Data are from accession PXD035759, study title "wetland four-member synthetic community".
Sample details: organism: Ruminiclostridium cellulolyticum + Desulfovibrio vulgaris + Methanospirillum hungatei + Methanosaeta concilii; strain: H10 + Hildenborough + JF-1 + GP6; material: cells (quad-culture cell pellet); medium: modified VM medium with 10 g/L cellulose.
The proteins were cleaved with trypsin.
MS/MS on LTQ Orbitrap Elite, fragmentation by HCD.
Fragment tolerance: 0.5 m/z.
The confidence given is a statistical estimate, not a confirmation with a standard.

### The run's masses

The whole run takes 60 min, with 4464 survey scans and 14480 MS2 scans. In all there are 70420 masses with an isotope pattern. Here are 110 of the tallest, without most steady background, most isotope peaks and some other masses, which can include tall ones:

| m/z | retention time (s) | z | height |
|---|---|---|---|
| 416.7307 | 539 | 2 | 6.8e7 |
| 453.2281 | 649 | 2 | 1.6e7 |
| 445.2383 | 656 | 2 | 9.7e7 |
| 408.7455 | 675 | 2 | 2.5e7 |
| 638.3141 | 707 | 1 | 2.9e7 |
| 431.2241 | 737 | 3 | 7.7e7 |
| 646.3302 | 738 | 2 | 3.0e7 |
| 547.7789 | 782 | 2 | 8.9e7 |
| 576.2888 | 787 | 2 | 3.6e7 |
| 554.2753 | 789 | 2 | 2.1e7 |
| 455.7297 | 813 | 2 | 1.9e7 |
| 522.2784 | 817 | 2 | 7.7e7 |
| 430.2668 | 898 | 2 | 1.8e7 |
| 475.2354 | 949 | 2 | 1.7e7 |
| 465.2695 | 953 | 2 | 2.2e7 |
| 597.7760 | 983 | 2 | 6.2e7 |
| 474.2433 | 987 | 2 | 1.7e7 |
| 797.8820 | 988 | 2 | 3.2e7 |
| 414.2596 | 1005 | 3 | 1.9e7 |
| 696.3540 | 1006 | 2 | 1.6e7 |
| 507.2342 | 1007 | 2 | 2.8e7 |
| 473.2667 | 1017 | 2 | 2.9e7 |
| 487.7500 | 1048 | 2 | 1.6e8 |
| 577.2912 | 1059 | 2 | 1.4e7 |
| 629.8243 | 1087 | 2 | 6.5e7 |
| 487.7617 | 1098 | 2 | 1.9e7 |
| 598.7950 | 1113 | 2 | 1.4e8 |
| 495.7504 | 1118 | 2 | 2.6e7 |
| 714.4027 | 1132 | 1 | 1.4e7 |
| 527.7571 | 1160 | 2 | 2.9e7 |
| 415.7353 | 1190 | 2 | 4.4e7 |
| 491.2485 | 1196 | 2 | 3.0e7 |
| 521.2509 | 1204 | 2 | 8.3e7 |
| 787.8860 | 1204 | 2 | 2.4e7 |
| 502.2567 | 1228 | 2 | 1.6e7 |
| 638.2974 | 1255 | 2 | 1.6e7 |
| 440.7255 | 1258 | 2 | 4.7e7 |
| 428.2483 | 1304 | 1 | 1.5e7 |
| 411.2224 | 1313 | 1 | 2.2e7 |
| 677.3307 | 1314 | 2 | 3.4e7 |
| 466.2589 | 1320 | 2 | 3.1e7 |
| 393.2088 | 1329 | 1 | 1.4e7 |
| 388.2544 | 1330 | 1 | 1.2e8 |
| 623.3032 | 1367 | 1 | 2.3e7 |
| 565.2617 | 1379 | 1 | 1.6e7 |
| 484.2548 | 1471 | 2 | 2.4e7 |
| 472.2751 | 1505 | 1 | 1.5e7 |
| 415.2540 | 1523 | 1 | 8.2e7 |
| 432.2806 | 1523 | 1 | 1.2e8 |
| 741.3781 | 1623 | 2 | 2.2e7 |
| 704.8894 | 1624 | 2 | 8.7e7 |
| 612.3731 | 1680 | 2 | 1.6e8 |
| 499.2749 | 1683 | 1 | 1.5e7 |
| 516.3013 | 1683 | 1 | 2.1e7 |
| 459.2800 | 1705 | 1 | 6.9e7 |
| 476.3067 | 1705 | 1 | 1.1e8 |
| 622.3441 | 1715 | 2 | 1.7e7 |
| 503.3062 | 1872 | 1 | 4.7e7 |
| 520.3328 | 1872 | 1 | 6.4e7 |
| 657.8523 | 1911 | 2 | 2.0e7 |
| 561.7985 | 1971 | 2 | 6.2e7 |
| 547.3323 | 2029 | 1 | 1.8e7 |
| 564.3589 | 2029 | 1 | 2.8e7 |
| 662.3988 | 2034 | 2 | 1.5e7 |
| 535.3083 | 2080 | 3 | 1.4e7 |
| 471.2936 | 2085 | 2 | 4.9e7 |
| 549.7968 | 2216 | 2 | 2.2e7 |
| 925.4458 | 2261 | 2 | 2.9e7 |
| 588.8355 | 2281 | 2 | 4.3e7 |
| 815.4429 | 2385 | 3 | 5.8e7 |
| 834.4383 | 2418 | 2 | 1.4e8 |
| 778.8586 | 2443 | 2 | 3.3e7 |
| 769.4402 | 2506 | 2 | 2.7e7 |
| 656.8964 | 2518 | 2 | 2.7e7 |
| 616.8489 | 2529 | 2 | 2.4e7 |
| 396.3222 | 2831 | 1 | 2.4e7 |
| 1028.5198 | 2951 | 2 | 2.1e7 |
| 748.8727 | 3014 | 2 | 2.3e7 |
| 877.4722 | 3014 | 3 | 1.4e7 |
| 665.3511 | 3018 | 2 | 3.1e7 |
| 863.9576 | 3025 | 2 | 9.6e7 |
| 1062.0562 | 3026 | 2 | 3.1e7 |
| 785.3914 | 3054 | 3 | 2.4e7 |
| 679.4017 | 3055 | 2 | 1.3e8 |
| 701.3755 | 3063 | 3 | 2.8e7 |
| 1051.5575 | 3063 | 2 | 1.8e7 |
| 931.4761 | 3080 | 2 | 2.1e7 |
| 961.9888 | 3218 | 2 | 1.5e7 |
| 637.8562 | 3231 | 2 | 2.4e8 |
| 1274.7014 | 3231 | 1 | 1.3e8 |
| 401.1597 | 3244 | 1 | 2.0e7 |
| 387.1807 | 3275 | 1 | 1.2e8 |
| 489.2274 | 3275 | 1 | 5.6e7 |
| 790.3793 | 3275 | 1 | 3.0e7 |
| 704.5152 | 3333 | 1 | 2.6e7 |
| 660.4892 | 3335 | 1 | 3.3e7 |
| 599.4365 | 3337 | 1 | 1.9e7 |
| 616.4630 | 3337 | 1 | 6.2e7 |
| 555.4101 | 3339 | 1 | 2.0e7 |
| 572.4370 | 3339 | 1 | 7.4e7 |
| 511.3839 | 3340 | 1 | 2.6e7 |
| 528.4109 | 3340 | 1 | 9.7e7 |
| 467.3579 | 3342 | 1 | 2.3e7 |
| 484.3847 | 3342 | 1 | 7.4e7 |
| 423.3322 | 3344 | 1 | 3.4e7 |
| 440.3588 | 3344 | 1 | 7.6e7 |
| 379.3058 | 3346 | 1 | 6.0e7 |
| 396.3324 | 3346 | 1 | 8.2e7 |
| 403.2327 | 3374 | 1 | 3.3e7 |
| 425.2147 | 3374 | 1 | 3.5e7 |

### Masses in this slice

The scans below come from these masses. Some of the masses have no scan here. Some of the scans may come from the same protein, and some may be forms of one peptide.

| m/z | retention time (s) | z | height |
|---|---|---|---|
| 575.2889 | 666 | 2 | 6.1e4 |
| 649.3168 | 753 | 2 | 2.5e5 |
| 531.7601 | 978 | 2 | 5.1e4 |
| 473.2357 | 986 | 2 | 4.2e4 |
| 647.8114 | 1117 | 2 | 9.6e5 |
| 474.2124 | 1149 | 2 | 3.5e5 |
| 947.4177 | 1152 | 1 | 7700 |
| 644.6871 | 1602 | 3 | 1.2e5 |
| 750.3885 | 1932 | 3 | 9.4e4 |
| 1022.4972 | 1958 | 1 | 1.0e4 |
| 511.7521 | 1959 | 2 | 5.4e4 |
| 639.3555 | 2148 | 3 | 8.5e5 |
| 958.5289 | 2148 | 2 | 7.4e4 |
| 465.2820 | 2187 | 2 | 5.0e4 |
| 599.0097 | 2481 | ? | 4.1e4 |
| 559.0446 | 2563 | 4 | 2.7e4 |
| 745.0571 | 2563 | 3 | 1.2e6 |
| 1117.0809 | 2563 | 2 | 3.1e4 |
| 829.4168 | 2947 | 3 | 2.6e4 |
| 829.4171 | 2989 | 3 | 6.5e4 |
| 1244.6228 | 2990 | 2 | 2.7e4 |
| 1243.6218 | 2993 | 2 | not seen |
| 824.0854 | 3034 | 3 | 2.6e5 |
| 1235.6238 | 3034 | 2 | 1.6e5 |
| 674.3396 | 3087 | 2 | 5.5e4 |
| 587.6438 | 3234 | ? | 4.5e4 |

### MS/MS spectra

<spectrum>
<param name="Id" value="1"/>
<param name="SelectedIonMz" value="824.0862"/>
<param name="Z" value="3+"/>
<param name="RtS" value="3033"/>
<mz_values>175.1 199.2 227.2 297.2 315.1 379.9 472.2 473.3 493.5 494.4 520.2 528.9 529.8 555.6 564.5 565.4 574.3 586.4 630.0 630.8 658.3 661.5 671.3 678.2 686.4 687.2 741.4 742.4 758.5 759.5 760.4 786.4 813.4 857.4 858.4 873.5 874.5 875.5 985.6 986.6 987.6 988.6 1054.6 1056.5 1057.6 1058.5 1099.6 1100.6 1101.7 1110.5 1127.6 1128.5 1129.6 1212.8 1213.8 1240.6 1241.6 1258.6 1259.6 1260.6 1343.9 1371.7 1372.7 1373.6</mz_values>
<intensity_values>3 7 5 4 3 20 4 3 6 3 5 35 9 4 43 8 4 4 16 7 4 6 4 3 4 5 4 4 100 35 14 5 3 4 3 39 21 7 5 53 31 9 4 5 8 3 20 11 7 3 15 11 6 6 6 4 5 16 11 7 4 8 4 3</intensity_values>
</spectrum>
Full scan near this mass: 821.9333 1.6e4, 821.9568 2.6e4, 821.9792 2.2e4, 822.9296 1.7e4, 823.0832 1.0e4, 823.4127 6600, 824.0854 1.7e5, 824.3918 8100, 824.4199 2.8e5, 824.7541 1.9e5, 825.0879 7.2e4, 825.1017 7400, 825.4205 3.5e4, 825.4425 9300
Fragment assignments: y1+ +R (175.1), y5+ (574.3), y6+ +S (661.5), y7+ +P (758.5), y7++ (379.9), y8+ +D (873.5), y9+ +I (986.6), y10+ +I (1099.6), y11+ +L (1212.8), y12+ +M (1343.9), b3+ +ISN (315.1), b6+ +PDM (658.3), b7+ +Q (786.4), b8+ +A (857.4), b9+ +Q (985.6), b10+ +A (1056.5), b10++ (528.9), b11+ +A (1127.6), b11++ (564.5), b12+ +M (1258.6), b12++ (630.0), b13+ +L (1371.7), b13++ (686.4), y7-NH3+ (741.4), b3-H2O+ (297.2), b11-NH3+ (1110.5), b12-H2O+ (1240.6), b12-NH3+ (1241.6), y7+ isotope (759.5), y8+ isotope (874.5), y9+ isotope (987.6), y10+ isotope (1100.6), b11+ isotope (1128.5), y11+ isotope (1213.8), b12+ isotope (1259.6), b13+ isotope (1372.7)
Likeliest peptide: ISNPDMQAQAAMLIIDPSTGQIR (very strong)

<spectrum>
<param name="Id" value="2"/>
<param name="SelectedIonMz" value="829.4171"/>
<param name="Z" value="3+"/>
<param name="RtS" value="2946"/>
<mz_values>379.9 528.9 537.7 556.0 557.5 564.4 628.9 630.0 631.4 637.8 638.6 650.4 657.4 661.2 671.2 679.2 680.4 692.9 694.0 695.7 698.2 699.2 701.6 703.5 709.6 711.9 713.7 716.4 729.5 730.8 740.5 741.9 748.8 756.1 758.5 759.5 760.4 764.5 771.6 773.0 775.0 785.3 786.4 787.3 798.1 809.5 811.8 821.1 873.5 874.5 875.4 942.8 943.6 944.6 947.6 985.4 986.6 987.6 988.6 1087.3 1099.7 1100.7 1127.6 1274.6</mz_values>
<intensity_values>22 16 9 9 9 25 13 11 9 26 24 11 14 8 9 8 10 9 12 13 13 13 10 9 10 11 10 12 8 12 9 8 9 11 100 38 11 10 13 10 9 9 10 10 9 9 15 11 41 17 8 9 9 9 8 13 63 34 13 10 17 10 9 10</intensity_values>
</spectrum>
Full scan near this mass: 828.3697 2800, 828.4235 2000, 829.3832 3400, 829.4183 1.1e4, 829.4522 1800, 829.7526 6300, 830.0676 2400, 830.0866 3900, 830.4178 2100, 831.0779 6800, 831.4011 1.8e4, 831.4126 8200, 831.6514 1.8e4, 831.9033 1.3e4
Compared with scan 1, this peptide measures about 15.99 Da heavier. Shared peaks include scan 1's b9+, b11+, b11++, y7+, y7++, y8+, y9+ and y10+. Shifted by that mass, divided by the ion's charge: that scan's b12+ to 1274.6, b12++ to 637.8.
Fragment assignments: y7+ (758.5), y7++ (379.9), y8+ +D (873.5), y9+ +I (986.6), y10+ +I (1099.7), y12++ +M[+15.9949]L (680.4), b7+ (786.4), b9+ +AQ (985.4), b11+ +AA (1127.6), b11++ (564.4), b12+ +M[+15.9949] (1274.6), b12++ (637.8), y7+ isotope (759.5), y8+ isotope (874.5), y9+ isotope (987.6), y10+ isotope (1100.7)
Likeliest peptide: ISNPDMQAQAAM[+15.9949]LIIDPSTGQIR (strong)

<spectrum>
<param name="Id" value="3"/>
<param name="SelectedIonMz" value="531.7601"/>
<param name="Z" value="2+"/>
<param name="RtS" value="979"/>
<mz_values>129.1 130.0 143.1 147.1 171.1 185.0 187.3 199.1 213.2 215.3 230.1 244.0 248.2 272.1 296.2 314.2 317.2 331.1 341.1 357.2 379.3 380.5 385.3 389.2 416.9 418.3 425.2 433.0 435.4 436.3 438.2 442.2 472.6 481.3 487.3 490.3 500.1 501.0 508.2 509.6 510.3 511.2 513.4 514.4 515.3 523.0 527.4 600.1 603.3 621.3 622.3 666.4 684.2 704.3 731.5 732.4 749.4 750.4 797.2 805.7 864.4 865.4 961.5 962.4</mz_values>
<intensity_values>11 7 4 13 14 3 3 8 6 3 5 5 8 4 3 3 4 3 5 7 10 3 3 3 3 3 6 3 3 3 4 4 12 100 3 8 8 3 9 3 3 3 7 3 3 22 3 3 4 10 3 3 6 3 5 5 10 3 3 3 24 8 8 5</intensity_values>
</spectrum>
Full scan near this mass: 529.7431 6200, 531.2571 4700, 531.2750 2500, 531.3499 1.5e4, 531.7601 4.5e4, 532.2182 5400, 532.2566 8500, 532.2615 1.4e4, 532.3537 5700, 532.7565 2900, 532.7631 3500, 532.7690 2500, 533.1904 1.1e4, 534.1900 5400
Fragment assignments: y1+ +K (147.1), y2+ +T (248.2), y3+ +M (379.3), y4+ +E (508.2), y5+ +L (621.3), y6+ +Q (749.4), y7+ +D (864.4), y8+ +P (961.5), y8++ (481.3), b2+ +TP (199.1), b3+ +D (314.2), b4+ +Q (442.2), y1-H2O+ (129.1), y4-H2O+ (490.3), y5-H2O+ (603.3), y6-H2O+ (731.5), y6-NH3+ (732.4), b4-NH3+ (425.2), a2+ (171.1), precursor-H2O++ (523.0), y5+ isotope (622.3), y6+ isotope (750.4), y7+ isotope (865.4), y8+ isotope (962.4)
Likeliest peptide: TPDQLEMTK (very strong)

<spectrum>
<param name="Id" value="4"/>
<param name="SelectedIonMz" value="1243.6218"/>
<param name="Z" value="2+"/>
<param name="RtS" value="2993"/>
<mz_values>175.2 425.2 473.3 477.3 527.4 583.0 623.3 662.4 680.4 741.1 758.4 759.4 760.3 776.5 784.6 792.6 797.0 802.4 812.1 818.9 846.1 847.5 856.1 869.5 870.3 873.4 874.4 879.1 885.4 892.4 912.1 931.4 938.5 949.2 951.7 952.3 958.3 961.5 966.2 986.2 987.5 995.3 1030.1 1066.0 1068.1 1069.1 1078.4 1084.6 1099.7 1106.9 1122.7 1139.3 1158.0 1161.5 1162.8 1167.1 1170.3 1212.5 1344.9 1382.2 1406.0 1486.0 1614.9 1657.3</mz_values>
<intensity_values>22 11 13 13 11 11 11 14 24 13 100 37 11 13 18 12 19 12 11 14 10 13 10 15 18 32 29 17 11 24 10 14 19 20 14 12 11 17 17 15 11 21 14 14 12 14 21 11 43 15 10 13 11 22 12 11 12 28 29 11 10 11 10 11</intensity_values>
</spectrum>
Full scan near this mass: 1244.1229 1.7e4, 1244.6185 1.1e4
Compared with scan 1, this peptide measures about 15.99 Da heavier. Recurring here: that scan's y1+, y7+, y10+ and y11+. Shifted by that mass: that scan's b7+ to 802.4.
Fragment assignments: y1+ +R (175.2), y4+ +GQI (473.3), y7+ +PST (758.4), y10+ +IID (1099.7), y11+ +L (1212.5), y14+ +AAM (1486.0), b5+ (527.4), b7+ +M[+15.9949]Q (802.4), y8+ or b8+ (873.4), y7+ isotope (759.4)
Likeliest peptide: ISNPDM[+15.9949]QAQAAMLIIDPSTGQIR (strong)

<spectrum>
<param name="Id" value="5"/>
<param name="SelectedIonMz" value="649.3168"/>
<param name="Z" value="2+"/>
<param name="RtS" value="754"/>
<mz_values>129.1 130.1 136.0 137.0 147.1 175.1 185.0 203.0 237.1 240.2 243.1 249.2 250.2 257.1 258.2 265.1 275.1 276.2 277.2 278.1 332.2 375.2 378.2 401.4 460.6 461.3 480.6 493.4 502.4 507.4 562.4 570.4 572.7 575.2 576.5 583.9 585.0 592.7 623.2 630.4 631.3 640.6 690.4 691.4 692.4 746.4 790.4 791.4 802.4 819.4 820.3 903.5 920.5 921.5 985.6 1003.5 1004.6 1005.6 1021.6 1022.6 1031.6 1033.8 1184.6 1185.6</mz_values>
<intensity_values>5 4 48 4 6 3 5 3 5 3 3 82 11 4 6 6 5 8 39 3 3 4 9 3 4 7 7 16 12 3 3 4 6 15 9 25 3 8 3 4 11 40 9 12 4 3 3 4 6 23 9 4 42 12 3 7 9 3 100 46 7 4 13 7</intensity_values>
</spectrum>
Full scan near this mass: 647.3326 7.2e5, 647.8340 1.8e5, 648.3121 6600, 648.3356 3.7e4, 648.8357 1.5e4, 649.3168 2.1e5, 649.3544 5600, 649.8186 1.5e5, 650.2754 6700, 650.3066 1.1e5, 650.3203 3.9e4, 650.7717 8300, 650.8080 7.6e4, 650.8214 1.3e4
Fragment assignments: y1+ +K (147.1), y2+ +Q[+0.9840] (276.2), y3+ +V (375.2), y6+ +DSN (691.4), y7+ +Q (819.4), y8+ +T (920.5), y9+ +T (1021.6), y10+ +Y (1184.6), b2+ +IY (277.2), b3+ +T (378.2), y1-H2O+ (129.1), y2-H2O+ (258.2), y7-NH3+ (802.4), y8-NH3+ (903.5), y9-H2O+ (1003.5), y9-H2O++ (502.4), y10-H2O++ (583.9), b4-H2O+ (461.3), b7-H2O+ (791.4), a2+ (249.2), b9-H2O+ or y9-NH3+ (1004.6), precursor-H2O++ (640.6), imm(Y) (136.0), y6+ isotope (692.4), y7+ isotope (820.3), y8+ isotope (921.5), y10+ isotope (1185.6)
Likeliest peptide: IYTTQDSNVQ[+0.9840]K (moderate); alternatively IYTTQDSN[+0.9840]VQK (very weak); alternatively IYTTQ[+0.9840]DSNVQK (very weak)
These differ only in where the modification sits.

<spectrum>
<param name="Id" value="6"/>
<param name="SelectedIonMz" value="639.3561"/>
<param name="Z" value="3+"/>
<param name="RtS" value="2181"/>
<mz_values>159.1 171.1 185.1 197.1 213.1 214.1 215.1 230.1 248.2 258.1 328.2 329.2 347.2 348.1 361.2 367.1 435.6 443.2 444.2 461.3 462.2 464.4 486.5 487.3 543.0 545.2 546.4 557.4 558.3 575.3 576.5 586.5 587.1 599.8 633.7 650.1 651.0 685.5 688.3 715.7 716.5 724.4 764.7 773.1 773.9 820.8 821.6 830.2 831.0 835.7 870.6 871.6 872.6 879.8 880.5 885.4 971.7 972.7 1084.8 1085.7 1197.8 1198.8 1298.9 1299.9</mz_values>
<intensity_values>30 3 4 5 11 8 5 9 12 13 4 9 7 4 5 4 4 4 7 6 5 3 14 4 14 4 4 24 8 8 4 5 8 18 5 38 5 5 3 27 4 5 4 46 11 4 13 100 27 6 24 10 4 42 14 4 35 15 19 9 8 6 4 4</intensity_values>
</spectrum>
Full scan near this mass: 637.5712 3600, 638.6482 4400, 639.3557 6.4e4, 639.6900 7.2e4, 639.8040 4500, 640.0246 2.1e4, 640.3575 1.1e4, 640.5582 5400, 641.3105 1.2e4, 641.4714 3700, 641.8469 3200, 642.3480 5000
Fragment assignments: y2+ +TK (248.2), y3+ +V (347.2), y5+ +PI (557.4), y6+ +K (685.5), y8+ +GQ (870.6), y9+ +T (971.7), y9++ (486.5), y10+ +I (1084.8), y10++ (543.0), y11+ +L (1197.8), y11++ (599.8), y12+ +T (1298.9), y12++ (650.1), y13++ +M (715.7), y14++ +D (773.1), y15++ +N (830.2), y16++ +V (879.8), b2+ +SA (159.1), b3+ +V (258.1), b5+ +ND (487.3), b17++ (885.4), y3-H2O+ (329.2), y4-NH3+ (443.2), b9-H2O++ (464.4), a3+ or y2-H2O+ (230.1), y5+ isotope (558.3), y8+ isotope (871.6), y9+ isotope (972.7), y10+ isotope (1085.7), y11+ isotope (1198.8), y12+ isotope (1299.9)
Likeliest peptide: SAVNDMTLITGQKPIVTK (very strong)

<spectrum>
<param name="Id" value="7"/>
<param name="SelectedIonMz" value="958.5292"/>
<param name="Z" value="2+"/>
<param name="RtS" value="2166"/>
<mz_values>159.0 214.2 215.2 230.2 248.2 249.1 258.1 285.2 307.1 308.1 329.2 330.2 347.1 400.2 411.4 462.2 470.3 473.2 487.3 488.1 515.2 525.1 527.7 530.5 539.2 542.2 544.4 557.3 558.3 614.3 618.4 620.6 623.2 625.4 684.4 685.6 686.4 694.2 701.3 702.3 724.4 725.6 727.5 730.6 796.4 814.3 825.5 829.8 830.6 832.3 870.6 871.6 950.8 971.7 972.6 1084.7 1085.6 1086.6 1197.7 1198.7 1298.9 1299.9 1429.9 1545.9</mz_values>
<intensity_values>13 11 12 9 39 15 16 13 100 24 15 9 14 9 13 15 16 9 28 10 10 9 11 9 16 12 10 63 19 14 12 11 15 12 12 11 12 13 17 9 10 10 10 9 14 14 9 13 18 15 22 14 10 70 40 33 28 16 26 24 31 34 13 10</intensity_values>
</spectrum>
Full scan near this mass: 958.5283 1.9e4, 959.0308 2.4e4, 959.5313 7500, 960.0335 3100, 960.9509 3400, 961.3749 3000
The same neutral mass as scan 6, in a different charge state and at about the same time. Shared peaks include scan 6's y2+, y3+, y5+, y8+, y9+, y10+, y11+ and y12+.
Fragment assignments: y2+ +TK (248.2), y3+ +V (347.1), y5+ +PI (557.3), y8+ +GQK (870.6), y9+ +T (971.7), y10+ +I (1084.7), y11+ +L (1197.7), y12+ +T (1298.9), y13+ +M (1429.9), b2+ +SA (159.0), b3+ +V (258.1), b5+ +ND (487.3), b6+ +M (618.4), b8+ +TL (832.3), y3-H2O+ (329.2), y7-NH3+ (796.4), b5-NH3+ (470.3), b7-H2O+ (701.3), b8-H2O+ (814.3), a3+ or y2-H2O+ (230.2), b5+ isotope (488.1), y5+ isotope (558.3), y8+ isotope (871.6), y9+ isotope (972.6), y10+ isotope (1085.6), y11+ isotope (1198.7)
Likeliest peptide: SAVNDMTLITGQKPIVTK (very strong)

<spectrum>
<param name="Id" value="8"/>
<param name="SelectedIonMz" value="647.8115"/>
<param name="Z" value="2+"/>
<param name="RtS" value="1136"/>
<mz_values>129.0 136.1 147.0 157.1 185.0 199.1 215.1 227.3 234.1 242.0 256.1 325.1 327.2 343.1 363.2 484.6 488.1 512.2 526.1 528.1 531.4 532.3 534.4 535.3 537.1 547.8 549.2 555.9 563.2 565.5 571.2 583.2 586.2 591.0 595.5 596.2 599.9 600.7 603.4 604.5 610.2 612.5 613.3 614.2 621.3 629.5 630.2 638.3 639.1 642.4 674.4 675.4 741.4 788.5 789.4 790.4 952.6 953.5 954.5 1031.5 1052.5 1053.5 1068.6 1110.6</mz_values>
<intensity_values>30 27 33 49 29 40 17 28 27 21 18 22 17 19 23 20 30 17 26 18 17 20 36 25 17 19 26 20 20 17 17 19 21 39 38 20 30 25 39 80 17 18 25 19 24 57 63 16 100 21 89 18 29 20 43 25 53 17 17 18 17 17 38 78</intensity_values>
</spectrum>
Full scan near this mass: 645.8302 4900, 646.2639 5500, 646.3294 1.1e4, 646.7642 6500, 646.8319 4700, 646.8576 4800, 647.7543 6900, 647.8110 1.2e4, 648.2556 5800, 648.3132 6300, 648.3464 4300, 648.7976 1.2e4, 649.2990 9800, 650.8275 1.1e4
Fragment assignments: y1+ +K (147.0), y3+ +SE (363.2), y6+ +PTL (674.4), y7+ +D (789.4), y8+ +Y (952.6), y10+ +GT (1110.6), y10++ (555.9), y11++ +P (604.5), b2+ +SP (185.0), b3+ +G (242.0), b4+ +T (343.1), b6+ +YD (621.3), y1-H2O+ (129.0), b4-H2O+ (325.1), b5-H2O+ (488.1), b6-H2O+ (603.4), a2+ (157.1), precursor-H2O++ (639.1), imm(Y) (136.1), y6+ isotope (675.4), y7+ isotope (790.4), y8+ isotope (953.5)
Likeliest peptide: SPGTYDPTLSEK (very strong)

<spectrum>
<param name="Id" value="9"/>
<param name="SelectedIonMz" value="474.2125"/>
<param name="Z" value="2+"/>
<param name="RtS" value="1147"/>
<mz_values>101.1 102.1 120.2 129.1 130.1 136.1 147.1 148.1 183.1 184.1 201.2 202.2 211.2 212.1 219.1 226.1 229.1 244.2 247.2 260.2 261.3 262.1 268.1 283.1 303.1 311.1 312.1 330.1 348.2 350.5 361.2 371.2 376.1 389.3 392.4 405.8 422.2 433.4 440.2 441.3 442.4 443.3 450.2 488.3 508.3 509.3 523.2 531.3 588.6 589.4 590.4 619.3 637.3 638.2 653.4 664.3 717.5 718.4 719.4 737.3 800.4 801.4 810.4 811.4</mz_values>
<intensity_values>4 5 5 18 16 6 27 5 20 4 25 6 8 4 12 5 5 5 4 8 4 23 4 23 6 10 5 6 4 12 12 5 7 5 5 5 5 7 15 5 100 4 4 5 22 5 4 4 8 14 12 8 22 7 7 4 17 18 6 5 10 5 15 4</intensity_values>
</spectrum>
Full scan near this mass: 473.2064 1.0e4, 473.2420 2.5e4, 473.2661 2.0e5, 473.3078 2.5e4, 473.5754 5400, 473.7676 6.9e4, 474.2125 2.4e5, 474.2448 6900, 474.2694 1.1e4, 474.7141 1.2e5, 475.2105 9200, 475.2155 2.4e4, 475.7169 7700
Fragment assignments: y1+ +K (147.1), y2+ +D (262.1), y3+ +V (361.2), y4+ +F (508.3), y5+ +E (637.3), y6+ +Y (800.4), b2+ +M[+15.9949]Y (311.1), b3+ +E (440.2), y1-H2O+ (129.1), y2-H2O+ (244.2), y5-H2O+ (619.3), b3-H2O+ (422.2), a2+ (283.1), imm(Y) (136.1), b3+ isotope (441.3), y4+ isotope (509.3), y5+ isotope (638.2)
Likeliest peptide: M[+15.9949]YEFVDK (very strong)

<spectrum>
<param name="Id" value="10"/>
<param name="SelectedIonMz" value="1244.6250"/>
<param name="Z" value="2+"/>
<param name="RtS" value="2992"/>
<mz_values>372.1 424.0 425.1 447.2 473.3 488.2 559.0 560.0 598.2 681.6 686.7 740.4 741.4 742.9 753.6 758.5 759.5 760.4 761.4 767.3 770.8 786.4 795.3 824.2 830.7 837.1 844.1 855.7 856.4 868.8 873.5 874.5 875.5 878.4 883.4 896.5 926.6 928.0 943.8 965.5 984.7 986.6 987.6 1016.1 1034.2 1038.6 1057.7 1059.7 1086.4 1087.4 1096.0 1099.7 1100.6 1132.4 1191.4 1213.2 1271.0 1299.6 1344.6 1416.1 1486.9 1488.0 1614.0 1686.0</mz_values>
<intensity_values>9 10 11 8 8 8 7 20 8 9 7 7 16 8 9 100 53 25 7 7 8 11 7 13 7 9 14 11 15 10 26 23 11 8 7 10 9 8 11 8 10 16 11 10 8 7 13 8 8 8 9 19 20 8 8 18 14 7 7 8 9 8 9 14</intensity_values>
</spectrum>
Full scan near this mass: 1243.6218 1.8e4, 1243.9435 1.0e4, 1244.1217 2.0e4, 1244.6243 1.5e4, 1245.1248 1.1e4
Fragment assignments: y4+ (473.3), y7+ +PST (758.5), y8+ +D (873.5), y9+ +I (986.6), y10+ +I (1099.7), b7+ (786.4), b15+ (1614.0), y7-H2O+ (740.4), y7-NH3+ (741.4), y8-NH3+ (856.4), b10-H2O+ (1038.6), y7+ isotope (759.5), y9+ isotope (987.6)
Likeliest peptide: ISNPDMQAQAAM[+15.9949]LIIDPSTGQIR at M+2 (strong)

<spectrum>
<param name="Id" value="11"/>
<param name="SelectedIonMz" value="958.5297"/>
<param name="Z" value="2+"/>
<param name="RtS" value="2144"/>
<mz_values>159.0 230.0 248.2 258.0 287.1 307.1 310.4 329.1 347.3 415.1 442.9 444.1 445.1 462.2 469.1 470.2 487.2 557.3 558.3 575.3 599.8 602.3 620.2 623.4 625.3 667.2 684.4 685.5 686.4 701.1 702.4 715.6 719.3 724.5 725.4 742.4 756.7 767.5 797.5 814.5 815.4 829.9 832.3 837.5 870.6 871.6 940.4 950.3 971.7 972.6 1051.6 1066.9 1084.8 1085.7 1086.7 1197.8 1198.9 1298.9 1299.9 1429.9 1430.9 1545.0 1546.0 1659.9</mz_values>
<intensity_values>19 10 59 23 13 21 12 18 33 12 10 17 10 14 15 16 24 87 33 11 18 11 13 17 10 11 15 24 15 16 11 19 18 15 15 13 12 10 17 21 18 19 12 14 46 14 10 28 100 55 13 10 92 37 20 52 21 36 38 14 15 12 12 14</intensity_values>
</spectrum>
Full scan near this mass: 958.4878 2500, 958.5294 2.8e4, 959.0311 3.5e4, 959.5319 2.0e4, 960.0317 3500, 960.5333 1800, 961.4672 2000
The same precursor as scan 7 and at about the same time. Shared peaks include scan 7's y3+, y5+, y8+, y9+, y10+, y11+, y12+ and y13+.
Fragment assignments: y2+ +TK (248.2), y3+ +V (347.3), y5+ +PI (557.3), y6+ +K (685.5), y8+ +GQ (870.6), y9+ +T (971.7), y10+ +I (1084.8), y11+ +L (1197.8), y12+ +T (1298.9), y13+ +M (1429.9), y13++ (715.6), y14+ +D (1545.0), y15++ +N (829.9), b2+ +SA (159.0), b3+ +V (258.0), b5+ +ND (487.2), b7+ +MT (719.3), b8+ +L (832.3), b5-H2O+ (469.1), b5-NH3+ (470.2), b7-NH3+ (702.4), b8-H2O+ (814.5), y5+ isotope (558.3), y8+ isotope (871.6), y9+ isotope (972.6), y10+ isotope (1085.7), y11+ isotope (1198.9), y13+ isotope (1430.9), y14+ isotope (1546.0)
Likeliest peptide: SAVNDMTLITGQKPIVTK (very strong)

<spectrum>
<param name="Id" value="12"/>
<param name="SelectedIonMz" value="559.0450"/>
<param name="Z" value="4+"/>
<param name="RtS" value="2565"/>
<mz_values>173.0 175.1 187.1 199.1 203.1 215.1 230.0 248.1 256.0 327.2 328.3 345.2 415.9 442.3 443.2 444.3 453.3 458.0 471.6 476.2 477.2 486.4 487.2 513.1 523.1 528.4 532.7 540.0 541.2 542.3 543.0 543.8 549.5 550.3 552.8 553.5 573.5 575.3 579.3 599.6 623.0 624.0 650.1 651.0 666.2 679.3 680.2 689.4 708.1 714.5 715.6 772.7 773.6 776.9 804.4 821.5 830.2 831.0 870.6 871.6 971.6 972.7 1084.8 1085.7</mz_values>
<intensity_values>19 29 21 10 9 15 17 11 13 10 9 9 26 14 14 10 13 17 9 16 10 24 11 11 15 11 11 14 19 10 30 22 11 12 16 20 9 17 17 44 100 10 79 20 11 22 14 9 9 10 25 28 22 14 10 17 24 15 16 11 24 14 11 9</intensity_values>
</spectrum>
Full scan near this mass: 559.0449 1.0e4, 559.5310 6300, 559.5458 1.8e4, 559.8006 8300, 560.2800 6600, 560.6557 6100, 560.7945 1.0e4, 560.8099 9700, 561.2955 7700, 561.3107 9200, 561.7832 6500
Against scan 6, this peptide measures about 317.10 Da heavier. The peaks in common include that scan's y2+, y8+, y9+, y10+, y10++, y11++, y12++ and y13++. Moved by the same mass: scan 6's b2+ to 476.2 (b5+ here), b5+ to 804.4 (b8+ here).
Fragment assignments: y2+ +TK (248.1), y8+ (870.6), y9+ +T (971.6), y10+ +I (1084.8), y10++ (543.0), y11++ +L (599.6), y12++ +T (650.1), y13++ +M (715.6), b2+ +AM (203.1), b5+ +DSA (476.2), b7+ +VN (689.4), b8+ +D (804.4), b12-H2O++ (623.0), a2+ (175.1), b6+ or b11++ (575.3), y15++ or b16-H2O++ (830.2), y8+ isotope (871.6), y9+ isotope (972.7), y10+ isotope (1085.7)
Likeliest peptide: AMDSAVNDMTLITGQKPIVTK (very strong)

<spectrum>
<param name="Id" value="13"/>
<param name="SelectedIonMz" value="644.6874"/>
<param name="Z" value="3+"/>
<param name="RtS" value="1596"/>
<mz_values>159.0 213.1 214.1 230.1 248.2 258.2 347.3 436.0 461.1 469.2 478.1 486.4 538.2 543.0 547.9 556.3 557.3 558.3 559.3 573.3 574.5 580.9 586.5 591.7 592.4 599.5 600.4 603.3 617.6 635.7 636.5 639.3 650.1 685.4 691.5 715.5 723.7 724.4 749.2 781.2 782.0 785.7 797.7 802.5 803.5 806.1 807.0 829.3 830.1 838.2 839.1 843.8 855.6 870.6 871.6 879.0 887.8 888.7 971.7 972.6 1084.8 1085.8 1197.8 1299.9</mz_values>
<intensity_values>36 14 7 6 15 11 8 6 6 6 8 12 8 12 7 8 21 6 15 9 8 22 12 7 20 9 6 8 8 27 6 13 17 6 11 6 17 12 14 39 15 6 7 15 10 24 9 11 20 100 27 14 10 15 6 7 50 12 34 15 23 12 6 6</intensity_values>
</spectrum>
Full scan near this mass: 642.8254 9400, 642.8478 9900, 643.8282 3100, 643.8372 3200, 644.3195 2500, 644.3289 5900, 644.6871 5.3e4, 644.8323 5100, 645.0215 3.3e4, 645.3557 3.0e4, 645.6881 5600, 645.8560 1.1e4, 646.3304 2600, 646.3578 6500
Against scan 6, this peptide measures about 15.99 Da heavier. The peaks in common include that scan's y8+, y9+, y9++, y10+, y10++, y11+, y11++ and y12++. Shifted by that mass, divided by the ion's charge: that scan's y13++ to 723.7, y14++ to 781.2, y15++ to 838.2, y16++ to 887.8.
Fragment assignments: y2+ +TK (248.2), y3+ +V (347.3), y5+ +PI (557.3), y6+ +K (685.4), y8+ +GQ (870.6), y8++ (436.0), y9+ +T (971.7), y9++ (486.4), y10+ +I (1084.8), y10++ (543.0), y11+ +L (1197.8), y11++ (599.5), y12++ +T (650.1), y13++ +M[+15.9949] (723.7), y14++ +D (781.2), y15++ +N (838.2), y15+++ (559.3), y16++ +V (887.8), y16+++ (592.4), b2+ +SA (159.0), b3+ +V (258.2), b5-H2O+ (469.2), y5+ isotope (558.3), y8+ isotope (871.6), y9+ isotope (972.6), y10+ isotope (1085.8)
Likeliest peptide: SAVNDM[+15.9949]TLITGQKPIVTK (very strong)

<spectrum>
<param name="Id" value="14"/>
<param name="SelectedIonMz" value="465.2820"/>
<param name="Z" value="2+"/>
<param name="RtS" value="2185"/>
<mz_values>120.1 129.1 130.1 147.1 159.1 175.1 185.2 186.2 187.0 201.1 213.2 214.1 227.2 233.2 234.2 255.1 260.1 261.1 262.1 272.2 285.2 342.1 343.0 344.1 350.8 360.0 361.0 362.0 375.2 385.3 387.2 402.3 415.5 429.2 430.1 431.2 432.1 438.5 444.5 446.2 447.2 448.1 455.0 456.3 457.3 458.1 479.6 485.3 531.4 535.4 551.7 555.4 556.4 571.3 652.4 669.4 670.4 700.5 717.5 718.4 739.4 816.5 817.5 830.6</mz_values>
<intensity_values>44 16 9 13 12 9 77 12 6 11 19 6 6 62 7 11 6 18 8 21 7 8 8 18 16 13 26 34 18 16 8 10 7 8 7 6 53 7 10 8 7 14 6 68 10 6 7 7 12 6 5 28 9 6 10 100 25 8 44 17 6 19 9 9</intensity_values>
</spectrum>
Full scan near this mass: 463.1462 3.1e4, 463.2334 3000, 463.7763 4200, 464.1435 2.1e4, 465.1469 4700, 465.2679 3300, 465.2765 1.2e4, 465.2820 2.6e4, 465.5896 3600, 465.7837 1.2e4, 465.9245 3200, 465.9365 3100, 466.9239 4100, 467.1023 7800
Fragment assignments: y1+ +R (175.1), y2+ +P (272.2), y3+ +I (385.3), y5+ +VA (555.4), y6+ +N (669.4), y7+ +F (816.5), b2+ +LF (261.1), b3+ +N (375.2), y6-NH3+ (652.4), a2+ (233.2), imm(F) (120.1), y5+ isotope (556.4), y6+ isotope (670.4), y7+ isotope (817.5)
Likeliest peptide: LFNVAIPR (very strong)

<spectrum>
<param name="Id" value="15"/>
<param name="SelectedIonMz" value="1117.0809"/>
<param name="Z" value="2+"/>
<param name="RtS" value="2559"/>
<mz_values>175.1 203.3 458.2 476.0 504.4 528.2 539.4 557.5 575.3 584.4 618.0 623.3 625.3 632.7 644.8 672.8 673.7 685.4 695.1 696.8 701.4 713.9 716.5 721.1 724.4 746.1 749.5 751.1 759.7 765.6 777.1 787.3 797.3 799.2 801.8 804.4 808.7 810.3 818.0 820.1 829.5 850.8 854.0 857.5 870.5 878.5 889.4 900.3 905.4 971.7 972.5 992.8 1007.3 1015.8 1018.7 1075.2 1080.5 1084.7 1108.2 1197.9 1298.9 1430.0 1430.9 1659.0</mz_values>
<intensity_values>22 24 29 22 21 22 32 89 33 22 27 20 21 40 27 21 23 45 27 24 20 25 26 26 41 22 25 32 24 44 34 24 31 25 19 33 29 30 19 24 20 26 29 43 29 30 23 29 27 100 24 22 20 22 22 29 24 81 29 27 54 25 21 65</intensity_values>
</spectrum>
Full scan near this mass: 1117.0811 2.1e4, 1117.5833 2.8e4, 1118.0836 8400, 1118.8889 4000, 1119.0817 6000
Same neutral mass as scan 12, in a different charge state and at about the same time. Shared peaks include scan 12's b2+, b8+, y8+, y9+ and y10+.
Fragment assignments: y5+ (557.5), y6+ +K (685.4), y8+ +GQ (870.5), y9+ +T (971.7), y10+ +I (1084.7), y11+ +L (1197.9), y12+ +T (1298.9), y13+ +M (1430.0), y15+ +ND (1659.0), b2+ +AM (203.3), b6+ (575.3), b8+ +ND (804.4), y5-H2O+ (539.4), b5-H2O+ (458.2), b8-NH3+ (787.3), a2+ (175.1), precursor-H2O++ (1108.2), y13+ isotope (1430.9)
Likeliest peptide: AMDSAVNDMTLITGQKPIVTK (very strong)

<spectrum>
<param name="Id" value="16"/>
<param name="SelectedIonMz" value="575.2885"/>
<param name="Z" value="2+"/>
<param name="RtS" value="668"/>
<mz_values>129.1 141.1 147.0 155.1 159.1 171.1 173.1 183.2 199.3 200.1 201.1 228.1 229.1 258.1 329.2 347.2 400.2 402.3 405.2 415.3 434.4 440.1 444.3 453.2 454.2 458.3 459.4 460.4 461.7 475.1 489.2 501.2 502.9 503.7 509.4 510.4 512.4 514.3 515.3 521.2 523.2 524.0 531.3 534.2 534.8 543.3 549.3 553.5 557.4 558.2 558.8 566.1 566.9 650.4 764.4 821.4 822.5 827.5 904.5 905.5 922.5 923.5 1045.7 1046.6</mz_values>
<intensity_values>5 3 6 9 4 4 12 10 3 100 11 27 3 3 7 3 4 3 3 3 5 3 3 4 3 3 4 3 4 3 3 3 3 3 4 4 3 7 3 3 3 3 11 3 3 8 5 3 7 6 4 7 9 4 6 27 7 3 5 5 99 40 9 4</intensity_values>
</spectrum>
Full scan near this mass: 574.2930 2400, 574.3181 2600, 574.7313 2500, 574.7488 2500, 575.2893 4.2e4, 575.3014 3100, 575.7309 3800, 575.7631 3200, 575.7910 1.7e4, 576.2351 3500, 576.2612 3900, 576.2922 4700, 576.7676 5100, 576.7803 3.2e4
Fragment assignments: y1+ +K (147.0), y3+ +TV (347.2), y4+ +S (434.4), y5+ +D (549.3), y6+ +T (650.4), y7+ +N (764.4), y8+ +G (821.4), y9+ +T (922.5), b2+ +NI (228.1), y1-H2O+ (129.1), y5-H2O+ (531.3), a2+ (200.1), y8+ isotope (822.5), y9+ isotope (923.5)
Likeliest peptide: NITGNTDSTVK (very strong)

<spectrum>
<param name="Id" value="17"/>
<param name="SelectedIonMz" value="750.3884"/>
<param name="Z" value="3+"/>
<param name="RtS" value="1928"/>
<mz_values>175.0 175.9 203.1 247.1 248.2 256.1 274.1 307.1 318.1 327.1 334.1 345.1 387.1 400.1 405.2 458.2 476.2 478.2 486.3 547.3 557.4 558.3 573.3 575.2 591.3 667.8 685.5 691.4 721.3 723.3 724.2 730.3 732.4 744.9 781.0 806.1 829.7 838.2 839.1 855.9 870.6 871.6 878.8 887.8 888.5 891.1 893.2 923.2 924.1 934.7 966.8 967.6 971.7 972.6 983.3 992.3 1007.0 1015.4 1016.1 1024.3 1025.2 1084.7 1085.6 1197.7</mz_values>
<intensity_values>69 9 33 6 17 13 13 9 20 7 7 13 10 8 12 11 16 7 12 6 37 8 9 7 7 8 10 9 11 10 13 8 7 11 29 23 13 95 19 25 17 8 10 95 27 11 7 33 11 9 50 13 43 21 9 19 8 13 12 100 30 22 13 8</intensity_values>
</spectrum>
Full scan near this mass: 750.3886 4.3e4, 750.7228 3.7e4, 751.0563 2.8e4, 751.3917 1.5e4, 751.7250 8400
Relative to scan 12, this peptide measures about 15.99 Da heavier. Shared peaks include that scan's b2+, b5+, y2+, y8+, y9+ and y10+.
Fragment assignments: y2+ +TK (248.2), y5+ +PIV (557.4), y6+ +K (685.5), y8+ +GQ (870.6), y9+ +T (971.7), y9++ (486.3), y10+ +I (1084.7), y11+ +L (1197.7), y11+++ (400.1), y14++ +DM[+15.9949]T (781.0), y15++ +N (838.2), y16++ +V (887.8), y17++ +A (923.2), y18++ +S (966.8), y19++ +D (1024.3), b2+ +AM (203.1), b3+ +D (318.1), b4+ +S (405.2), b5+ +A (476.2), b6+ +V (575.2), b4-H2O+ (387.1), b5-H2O+ (458.2), a2+ (175.0), a6+ (547.3), y5+ isotope (558.3), y8+ isotope (871.6), y9+ isotope (972.6), y10+ isotope (1085.6)
Likeliest peptide: AMDSAVNDM[+15.9949]TLITGQKPIVTK (very strong)

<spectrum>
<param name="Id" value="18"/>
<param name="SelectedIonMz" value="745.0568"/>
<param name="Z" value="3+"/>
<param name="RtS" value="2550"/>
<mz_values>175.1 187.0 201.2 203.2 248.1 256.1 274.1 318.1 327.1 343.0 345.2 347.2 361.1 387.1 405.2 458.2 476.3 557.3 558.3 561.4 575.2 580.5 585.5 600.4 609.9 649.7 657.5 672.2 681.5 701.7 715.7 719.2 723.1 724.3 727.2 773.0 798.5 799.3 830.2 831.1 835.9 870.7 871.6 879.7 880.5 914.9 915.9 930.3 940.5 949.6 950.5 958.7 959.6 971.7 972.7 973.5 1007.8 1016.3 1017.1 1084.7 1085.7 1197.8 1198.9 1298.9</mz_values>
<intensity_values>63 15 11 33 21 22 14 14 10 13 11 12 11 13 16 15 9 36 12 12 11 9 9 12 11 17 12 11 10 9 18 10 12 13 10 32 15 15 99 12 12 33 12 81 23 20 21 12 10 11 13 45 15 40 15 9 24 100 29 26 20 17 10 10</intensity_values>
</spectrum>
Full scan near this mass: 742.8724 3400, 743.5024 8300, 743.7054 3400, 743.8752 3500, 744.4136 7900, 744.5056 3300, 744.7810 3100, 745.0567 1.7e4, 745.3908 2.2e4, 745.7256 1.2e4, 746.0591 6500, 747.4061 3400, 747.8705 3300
The same neutral mass as scan 15, at another charge and at about the same time. Recurring here: that scan's b2+, y5+, y8+, y9+, y10+, y11+ and y12+.
Fragment assignments: y2+ +TK (248.1), y3+ +V (347.2), y5+ +PI (557.3), y8+ +GQK (870.7), y9+ +T (971.7), y10+ +I (1084.7), y11+ +L (1197.8), y12+ +T (1298.9), y13++ +M (715.7), y14++ +D (773.0), y15++ +N (830.2), y16++ +V (879.7), y17++ +A (914.9), y18++ +S (958.7), y19++ +D (1016.3), b2+ +AM (203.2), b3+ +D (318.1), b4+ +S (405.2), b5+ +A (476.3), y18-H2O++ (949.6), b4-H2O+ (387.1), b5-H2O+ (458.2), a2+ (175.1), b6+ or b11++ (575.2), y5+ isotope (558.3), y8+ isotope (871.6), y9+ isotope (972.7), y10+ isotope (1085.7), y11+ isotope (1198.9)
Likeliest peptide: AMDSAVNDMTLITGQKPIVTK (very strong)

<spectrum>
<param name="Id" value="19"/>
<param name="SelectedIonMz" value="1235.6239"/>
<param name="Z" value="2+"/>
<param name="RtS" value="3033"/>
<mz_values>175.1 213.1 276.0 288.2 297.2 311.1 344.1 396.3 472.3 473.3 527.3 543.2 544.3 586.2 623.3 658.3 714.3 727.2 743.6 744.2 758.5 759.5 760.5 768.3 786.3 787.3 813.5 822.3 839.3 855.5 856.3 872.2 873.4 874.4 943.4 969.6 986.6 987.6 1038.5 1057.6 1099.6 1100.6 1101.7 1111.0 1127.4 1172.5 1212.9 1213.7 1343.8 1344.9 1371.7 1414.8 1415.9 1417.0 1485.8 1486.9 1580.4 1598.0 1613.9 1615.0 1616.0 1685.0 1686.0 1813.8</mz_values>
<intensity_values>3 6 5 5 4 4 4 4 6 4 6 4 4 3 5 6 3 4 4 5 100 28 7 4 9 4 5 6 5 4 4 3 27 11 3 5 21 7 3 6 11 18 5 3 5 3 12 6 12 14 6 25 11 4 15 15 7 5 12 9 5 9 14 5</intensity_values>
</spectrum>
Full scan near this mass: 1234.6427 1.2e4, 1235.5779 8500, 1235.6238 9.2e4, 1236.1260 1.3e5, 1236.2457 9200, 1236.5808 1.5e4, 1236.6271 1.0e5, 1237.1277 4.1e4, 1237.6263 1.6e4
The same neutral mass as scan 1, at another charge and at about the same time. Recurring here: scan 1's b13+, y1+, y7+, y8+, y9+, y10+, y11+ and y12+.
Fragment assignments: y1+ +R (175.1), y2+ +I (288.2), y4+ +GQ (473.3), y7+ +PST (758.5), y8+ +D (873.4), y9+ +I (986.6), y10+ +I (1099.6), y11+ +L (1212.9), y12+ +M (1343.8), y13+ +A (1414.8), y14+ +A (1485.8), y14++ (743.6), y15+ +Q (1613.9), y16+ +A (1685.0), b5+ (527.3), b6+ +M (658.3), b7+ +Q (786.3), b11+ (1127.4), b13+ +ML (1371.7), b15+ +II (1598.0), y8-H2O+ (855.5), y9-NH3+ (969.6), b3-H2O+ (297.2), b7-H2O+ (768.3), b8-H2O+ (839.3), b10-H2O+ (1038.5), y7+ isotope (759.5), b7+ isotope (787.3), y8+ isotope (874.4), y9+ isotope (987.6), y11+ isotope (1213.7), y13+ isotope (1415.9), y14+ isotope (1486.9), y15+ isotope (1615.0)
Likeliest peptide: ISNPDMQAQAAMLIIDPSTGQIR (very strong)

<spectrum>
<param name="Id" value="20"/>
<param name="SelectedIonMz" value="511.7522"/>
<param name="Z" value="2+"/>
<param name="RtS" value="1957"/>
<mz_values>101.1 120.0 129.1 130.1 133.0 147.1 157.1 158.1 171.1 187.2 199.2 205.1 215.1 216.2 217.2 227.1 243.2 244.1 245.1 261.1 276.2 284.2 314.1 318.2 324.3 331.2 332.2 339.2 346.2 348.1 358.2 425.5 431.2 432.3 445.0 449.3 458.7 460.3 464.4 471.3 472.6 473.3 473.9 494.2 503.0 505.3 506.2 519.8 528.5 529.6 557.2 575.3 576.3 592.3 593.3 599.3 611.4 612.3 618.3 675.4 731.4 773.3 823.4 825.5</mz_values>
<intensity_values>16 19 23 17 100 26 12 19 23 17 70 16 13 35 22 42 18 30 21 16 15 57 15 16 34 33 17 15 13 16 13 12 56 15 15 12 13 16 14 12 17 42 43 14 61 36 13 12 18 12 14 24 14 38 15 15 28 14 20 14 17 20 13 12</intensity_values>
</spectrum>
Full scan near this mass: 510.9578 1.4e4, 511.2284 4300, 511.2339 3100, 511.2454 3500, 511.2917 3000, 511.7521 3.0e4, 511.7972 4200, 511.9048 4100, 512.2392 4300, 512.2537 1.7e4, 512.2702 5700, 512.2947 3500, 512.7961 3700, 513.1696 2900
Fragment assignments: y1+ +N (133.0), y2+ +Q (261.1), y3+ +S (348.1), y5+ +PF (592.3), b2+ +LL (227.1), b3+ +G (284.2), b4+ +M[+15.9949] (431.2), b6+ +PF (675.4), y2-NH3+ (244.1), a2+ (199.2), precursor-H2O++ (503.0), imm(F) (120.0), b4+ isotope (432.3), y5+ isotope (593.3)
Likeliest peptide: LLGM[+15.9949]PFSQN (very strong)

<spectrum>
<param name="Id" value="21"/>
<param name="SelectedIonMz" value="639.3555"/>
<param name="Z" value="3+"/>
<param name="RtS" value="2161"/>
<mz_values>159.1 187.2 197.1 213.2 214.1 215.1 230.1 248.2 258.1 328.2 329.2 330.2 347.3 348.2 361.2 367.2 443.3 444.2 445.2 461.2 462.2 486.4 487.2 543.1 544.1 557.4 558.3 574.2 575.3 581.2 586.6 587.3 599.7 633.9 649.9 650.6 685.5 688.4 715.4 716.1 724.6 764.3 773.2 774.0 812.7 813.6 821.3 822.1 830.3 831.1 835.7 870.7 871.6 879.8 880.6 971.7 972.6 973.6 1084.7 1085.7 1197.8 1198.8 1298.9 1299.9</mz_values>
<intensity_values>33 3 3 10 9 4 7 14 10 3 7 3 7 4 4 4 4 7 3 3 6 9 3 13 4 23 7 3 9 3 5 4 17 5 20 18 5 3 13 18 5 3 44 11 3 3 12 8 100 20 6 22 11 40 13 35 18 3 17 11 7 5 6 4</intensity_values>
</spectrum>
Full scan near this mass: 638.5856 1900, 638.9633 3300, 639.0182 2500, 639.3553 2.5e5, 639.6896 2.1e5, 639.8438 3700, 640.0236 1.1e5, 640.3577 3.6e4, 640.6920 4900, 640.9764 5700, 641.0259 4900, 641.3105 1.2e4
Same neutral mass as scan 11, in a different charge state and at about the same time. Shared peaks include that scan's y6+, y8+, y9+, y10+, y11+, y12+, y13++ and y15++.
Fragment assignments: y2+ +TK (248.2), y3+ +V (347.3), y5+ +PI (557.4), y6+ +K (685.5), y7+ +Q (813.6), y8+ +G (870.7), y9+ +T (971.7), y9++ (486.4), y10+ +I (1084.7), y10++ (543.1), y11+ +L (1197.8), y11++ (599.7), y12+ +T (1298.9), y12++ (649.9), y13++ +M (715.4), y14++ +D (773.2), y15++ +N (830.3), y16++ +V (879.8), b2+ +SA (159.1), b3+ +V (258.1), y3-H2O+ (329.2), y4-NH3+ (443.3), y5+ isotope (558.3), y8+ isotope (871.6), y9+ isotope (972.6), y10+ isotope (1085.7), y11+ isotope (1198.8), y12+ isotope (1299.9)
Likeliest peptide: SAVNDMTLITGQKPIVTK (very strong)

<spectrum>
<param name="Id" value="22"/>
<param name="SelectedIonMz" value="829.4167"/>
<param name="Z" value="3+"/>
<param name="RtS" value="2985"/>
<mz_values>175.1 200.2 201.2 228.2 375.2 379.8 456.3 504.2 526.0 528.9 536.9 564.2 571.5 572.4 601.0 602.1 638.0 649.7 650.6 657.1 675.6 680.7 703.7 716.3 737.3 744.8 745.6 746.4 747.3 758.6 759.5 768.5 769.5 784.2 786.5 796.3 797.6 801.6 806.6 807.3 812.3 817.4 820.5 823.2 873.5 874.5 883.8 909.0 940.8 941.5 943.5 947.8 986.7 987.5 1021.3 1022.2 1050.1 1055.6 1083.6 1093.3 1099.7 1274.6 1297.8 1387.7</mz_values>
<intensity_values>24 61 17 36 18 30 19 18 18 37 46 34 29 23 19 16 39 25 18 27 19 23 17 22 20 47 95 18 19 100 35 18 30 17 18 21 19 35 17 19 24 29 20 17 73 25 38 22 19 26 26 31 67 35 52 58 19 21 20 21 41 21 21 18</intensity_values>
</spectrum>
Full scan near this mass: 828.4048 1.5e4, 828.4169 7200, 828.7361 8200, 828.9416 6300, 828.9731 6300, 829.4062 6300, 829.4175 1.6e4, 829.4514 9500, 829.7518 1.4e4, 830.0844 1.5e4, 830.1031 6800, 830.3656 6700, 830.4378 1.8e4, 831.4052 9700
Fragment assignments: y1+ +R (175.1), y7+ (758.6), y7++ (379.8), y8+ +D (873.5), y9+ +I (986.7), y10+ +I (1099.7), y12++ +M[+15.9949]L (680.7), y13++ +A (716.3), b7+ (786.5), b11++ (564.2), b12+ +M[+15.9949] (1274.6), b12++ (638.0), b13+ +L (1387.7), y4-NH3+ (456.3), y15-H2O++ (806.6), b7-H2O+ (768.5), b7-NH3+ (769.5), y7+ isotope (759.5), y8+ isotope (874.5), y9+ isotope (987.5)
Likeliest peptide: ISNPDMQAQAAM[+15.9949]LIIDPSTGQIR (weak); alternatively ISNPDM[+15.9949]QAQAAMLIIDPSTGQIR (weak)
These differ only in where the modification sits.

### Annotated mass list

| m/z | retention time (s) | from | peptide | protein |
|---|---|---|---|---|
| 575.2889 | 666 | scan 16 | NITGNTDSTVK | Penicillin-binding protein 1A (B8I870) |
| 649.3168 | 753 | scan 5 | IYTTQDSNVQ[+0.9840]K (site uncertain) | Penicillin-binding protein 1A (B8I870) |
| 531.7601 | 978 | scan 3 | TPDQLEMTK | Penicillin-binding protein 1A (B8I870) |
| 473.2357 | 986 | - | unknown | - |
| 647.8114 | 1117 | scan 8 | SPGTYDPTLSEK | Penicillin-binding protein 1A (B8I870) |
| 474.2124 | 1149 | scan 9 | M[+15.9949]YEFVDK | rplE |
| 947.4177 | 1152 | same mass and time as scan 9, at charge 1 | M[+15.9949]YEFVDK | rplE |
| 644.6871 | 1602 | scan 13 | SAVNDM[+15.9949]TLITGQKPIVTK | rplE |
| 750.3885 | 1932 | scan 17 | AMDSAVNDM[+15.9949]TLITGQKPIVTK | rplE |
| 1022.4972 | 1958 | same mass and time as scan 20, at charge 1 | LLGM[+15.9949]PFSQN | rplE |
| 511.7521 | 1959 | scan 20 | LLGM[+15.9949]PFSQN | rplE |
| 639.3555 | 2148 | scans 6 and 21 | SAVNDMTLITGQKPIVTK | rplE |
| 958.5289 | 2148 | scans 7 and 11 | SAVNDMTLITGQKPIVTK | rplE |
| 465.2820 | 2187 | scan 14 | LFNVAIPR | rplE |
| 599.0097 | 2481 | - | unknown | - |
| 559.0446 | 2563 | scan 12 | AMDSAVNDMTLITGQKPIVTK | rplE |
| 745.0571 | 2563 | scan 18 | AMDSAVNDMTLITGQKPIVTK | rplE |
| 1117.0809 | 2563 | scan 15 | AMDSAVNDMTLITGQKPIVTK | rplE |
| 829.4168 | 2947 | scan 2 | ISNPDMQAQAAM[+15.9949]LIIDPSTGQIR | Penicillin-binding protein 1A (B8I870) |
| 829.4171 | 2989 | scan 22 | ISNPDMQAQAAM[+15.9949]LIIDPSTGQIR (site uncertain) | Penicillin-binding protein 1A (B8I870) |
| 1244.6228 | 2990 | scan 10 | ISNPDMQAQAAM[+15.9949]LIIDPSTGQIR at M+2 | Penicillin-binding protein 1A (B8I870) |
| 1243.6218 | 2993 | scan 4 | ISNPDM[+15.9949]QAQAAMLIIDPSTGQIR | Penicillin-binding protein 1A (B8I870) |
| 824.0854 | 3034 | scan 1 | ISNPDMQAQAAMLIIDPSTGQIR | Penicillin-binding protein 1A (B8I870) |
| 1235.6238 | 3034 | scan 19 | ISNPDMQAQAAMLIIDPSTGQIR | Penicillin-binding protein 1A (B8I870) |
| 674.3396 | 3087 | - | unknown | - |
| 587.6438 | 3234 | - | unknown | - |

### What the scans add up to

- Scans 1, 2, 3, 4, 5, 8, 10, 16, 19 and 22: 5 peptides of Penicillin-binding protein 1A (Ccel_2876, B8I870). These scans cover residues 67-75, 159-169, 236-247, 336-346 and 364-386 of its 861 residues.
- Scans 6, 7, 9, 11, 12, 13, 14, 15, 17, 18, 20 and 21: 5 peptides of Large ribosomal subunit protein uL5 (rplE, B8I7Z1). These scans cover residues 49-69, 96-110 and 172-180 of its 180 residues.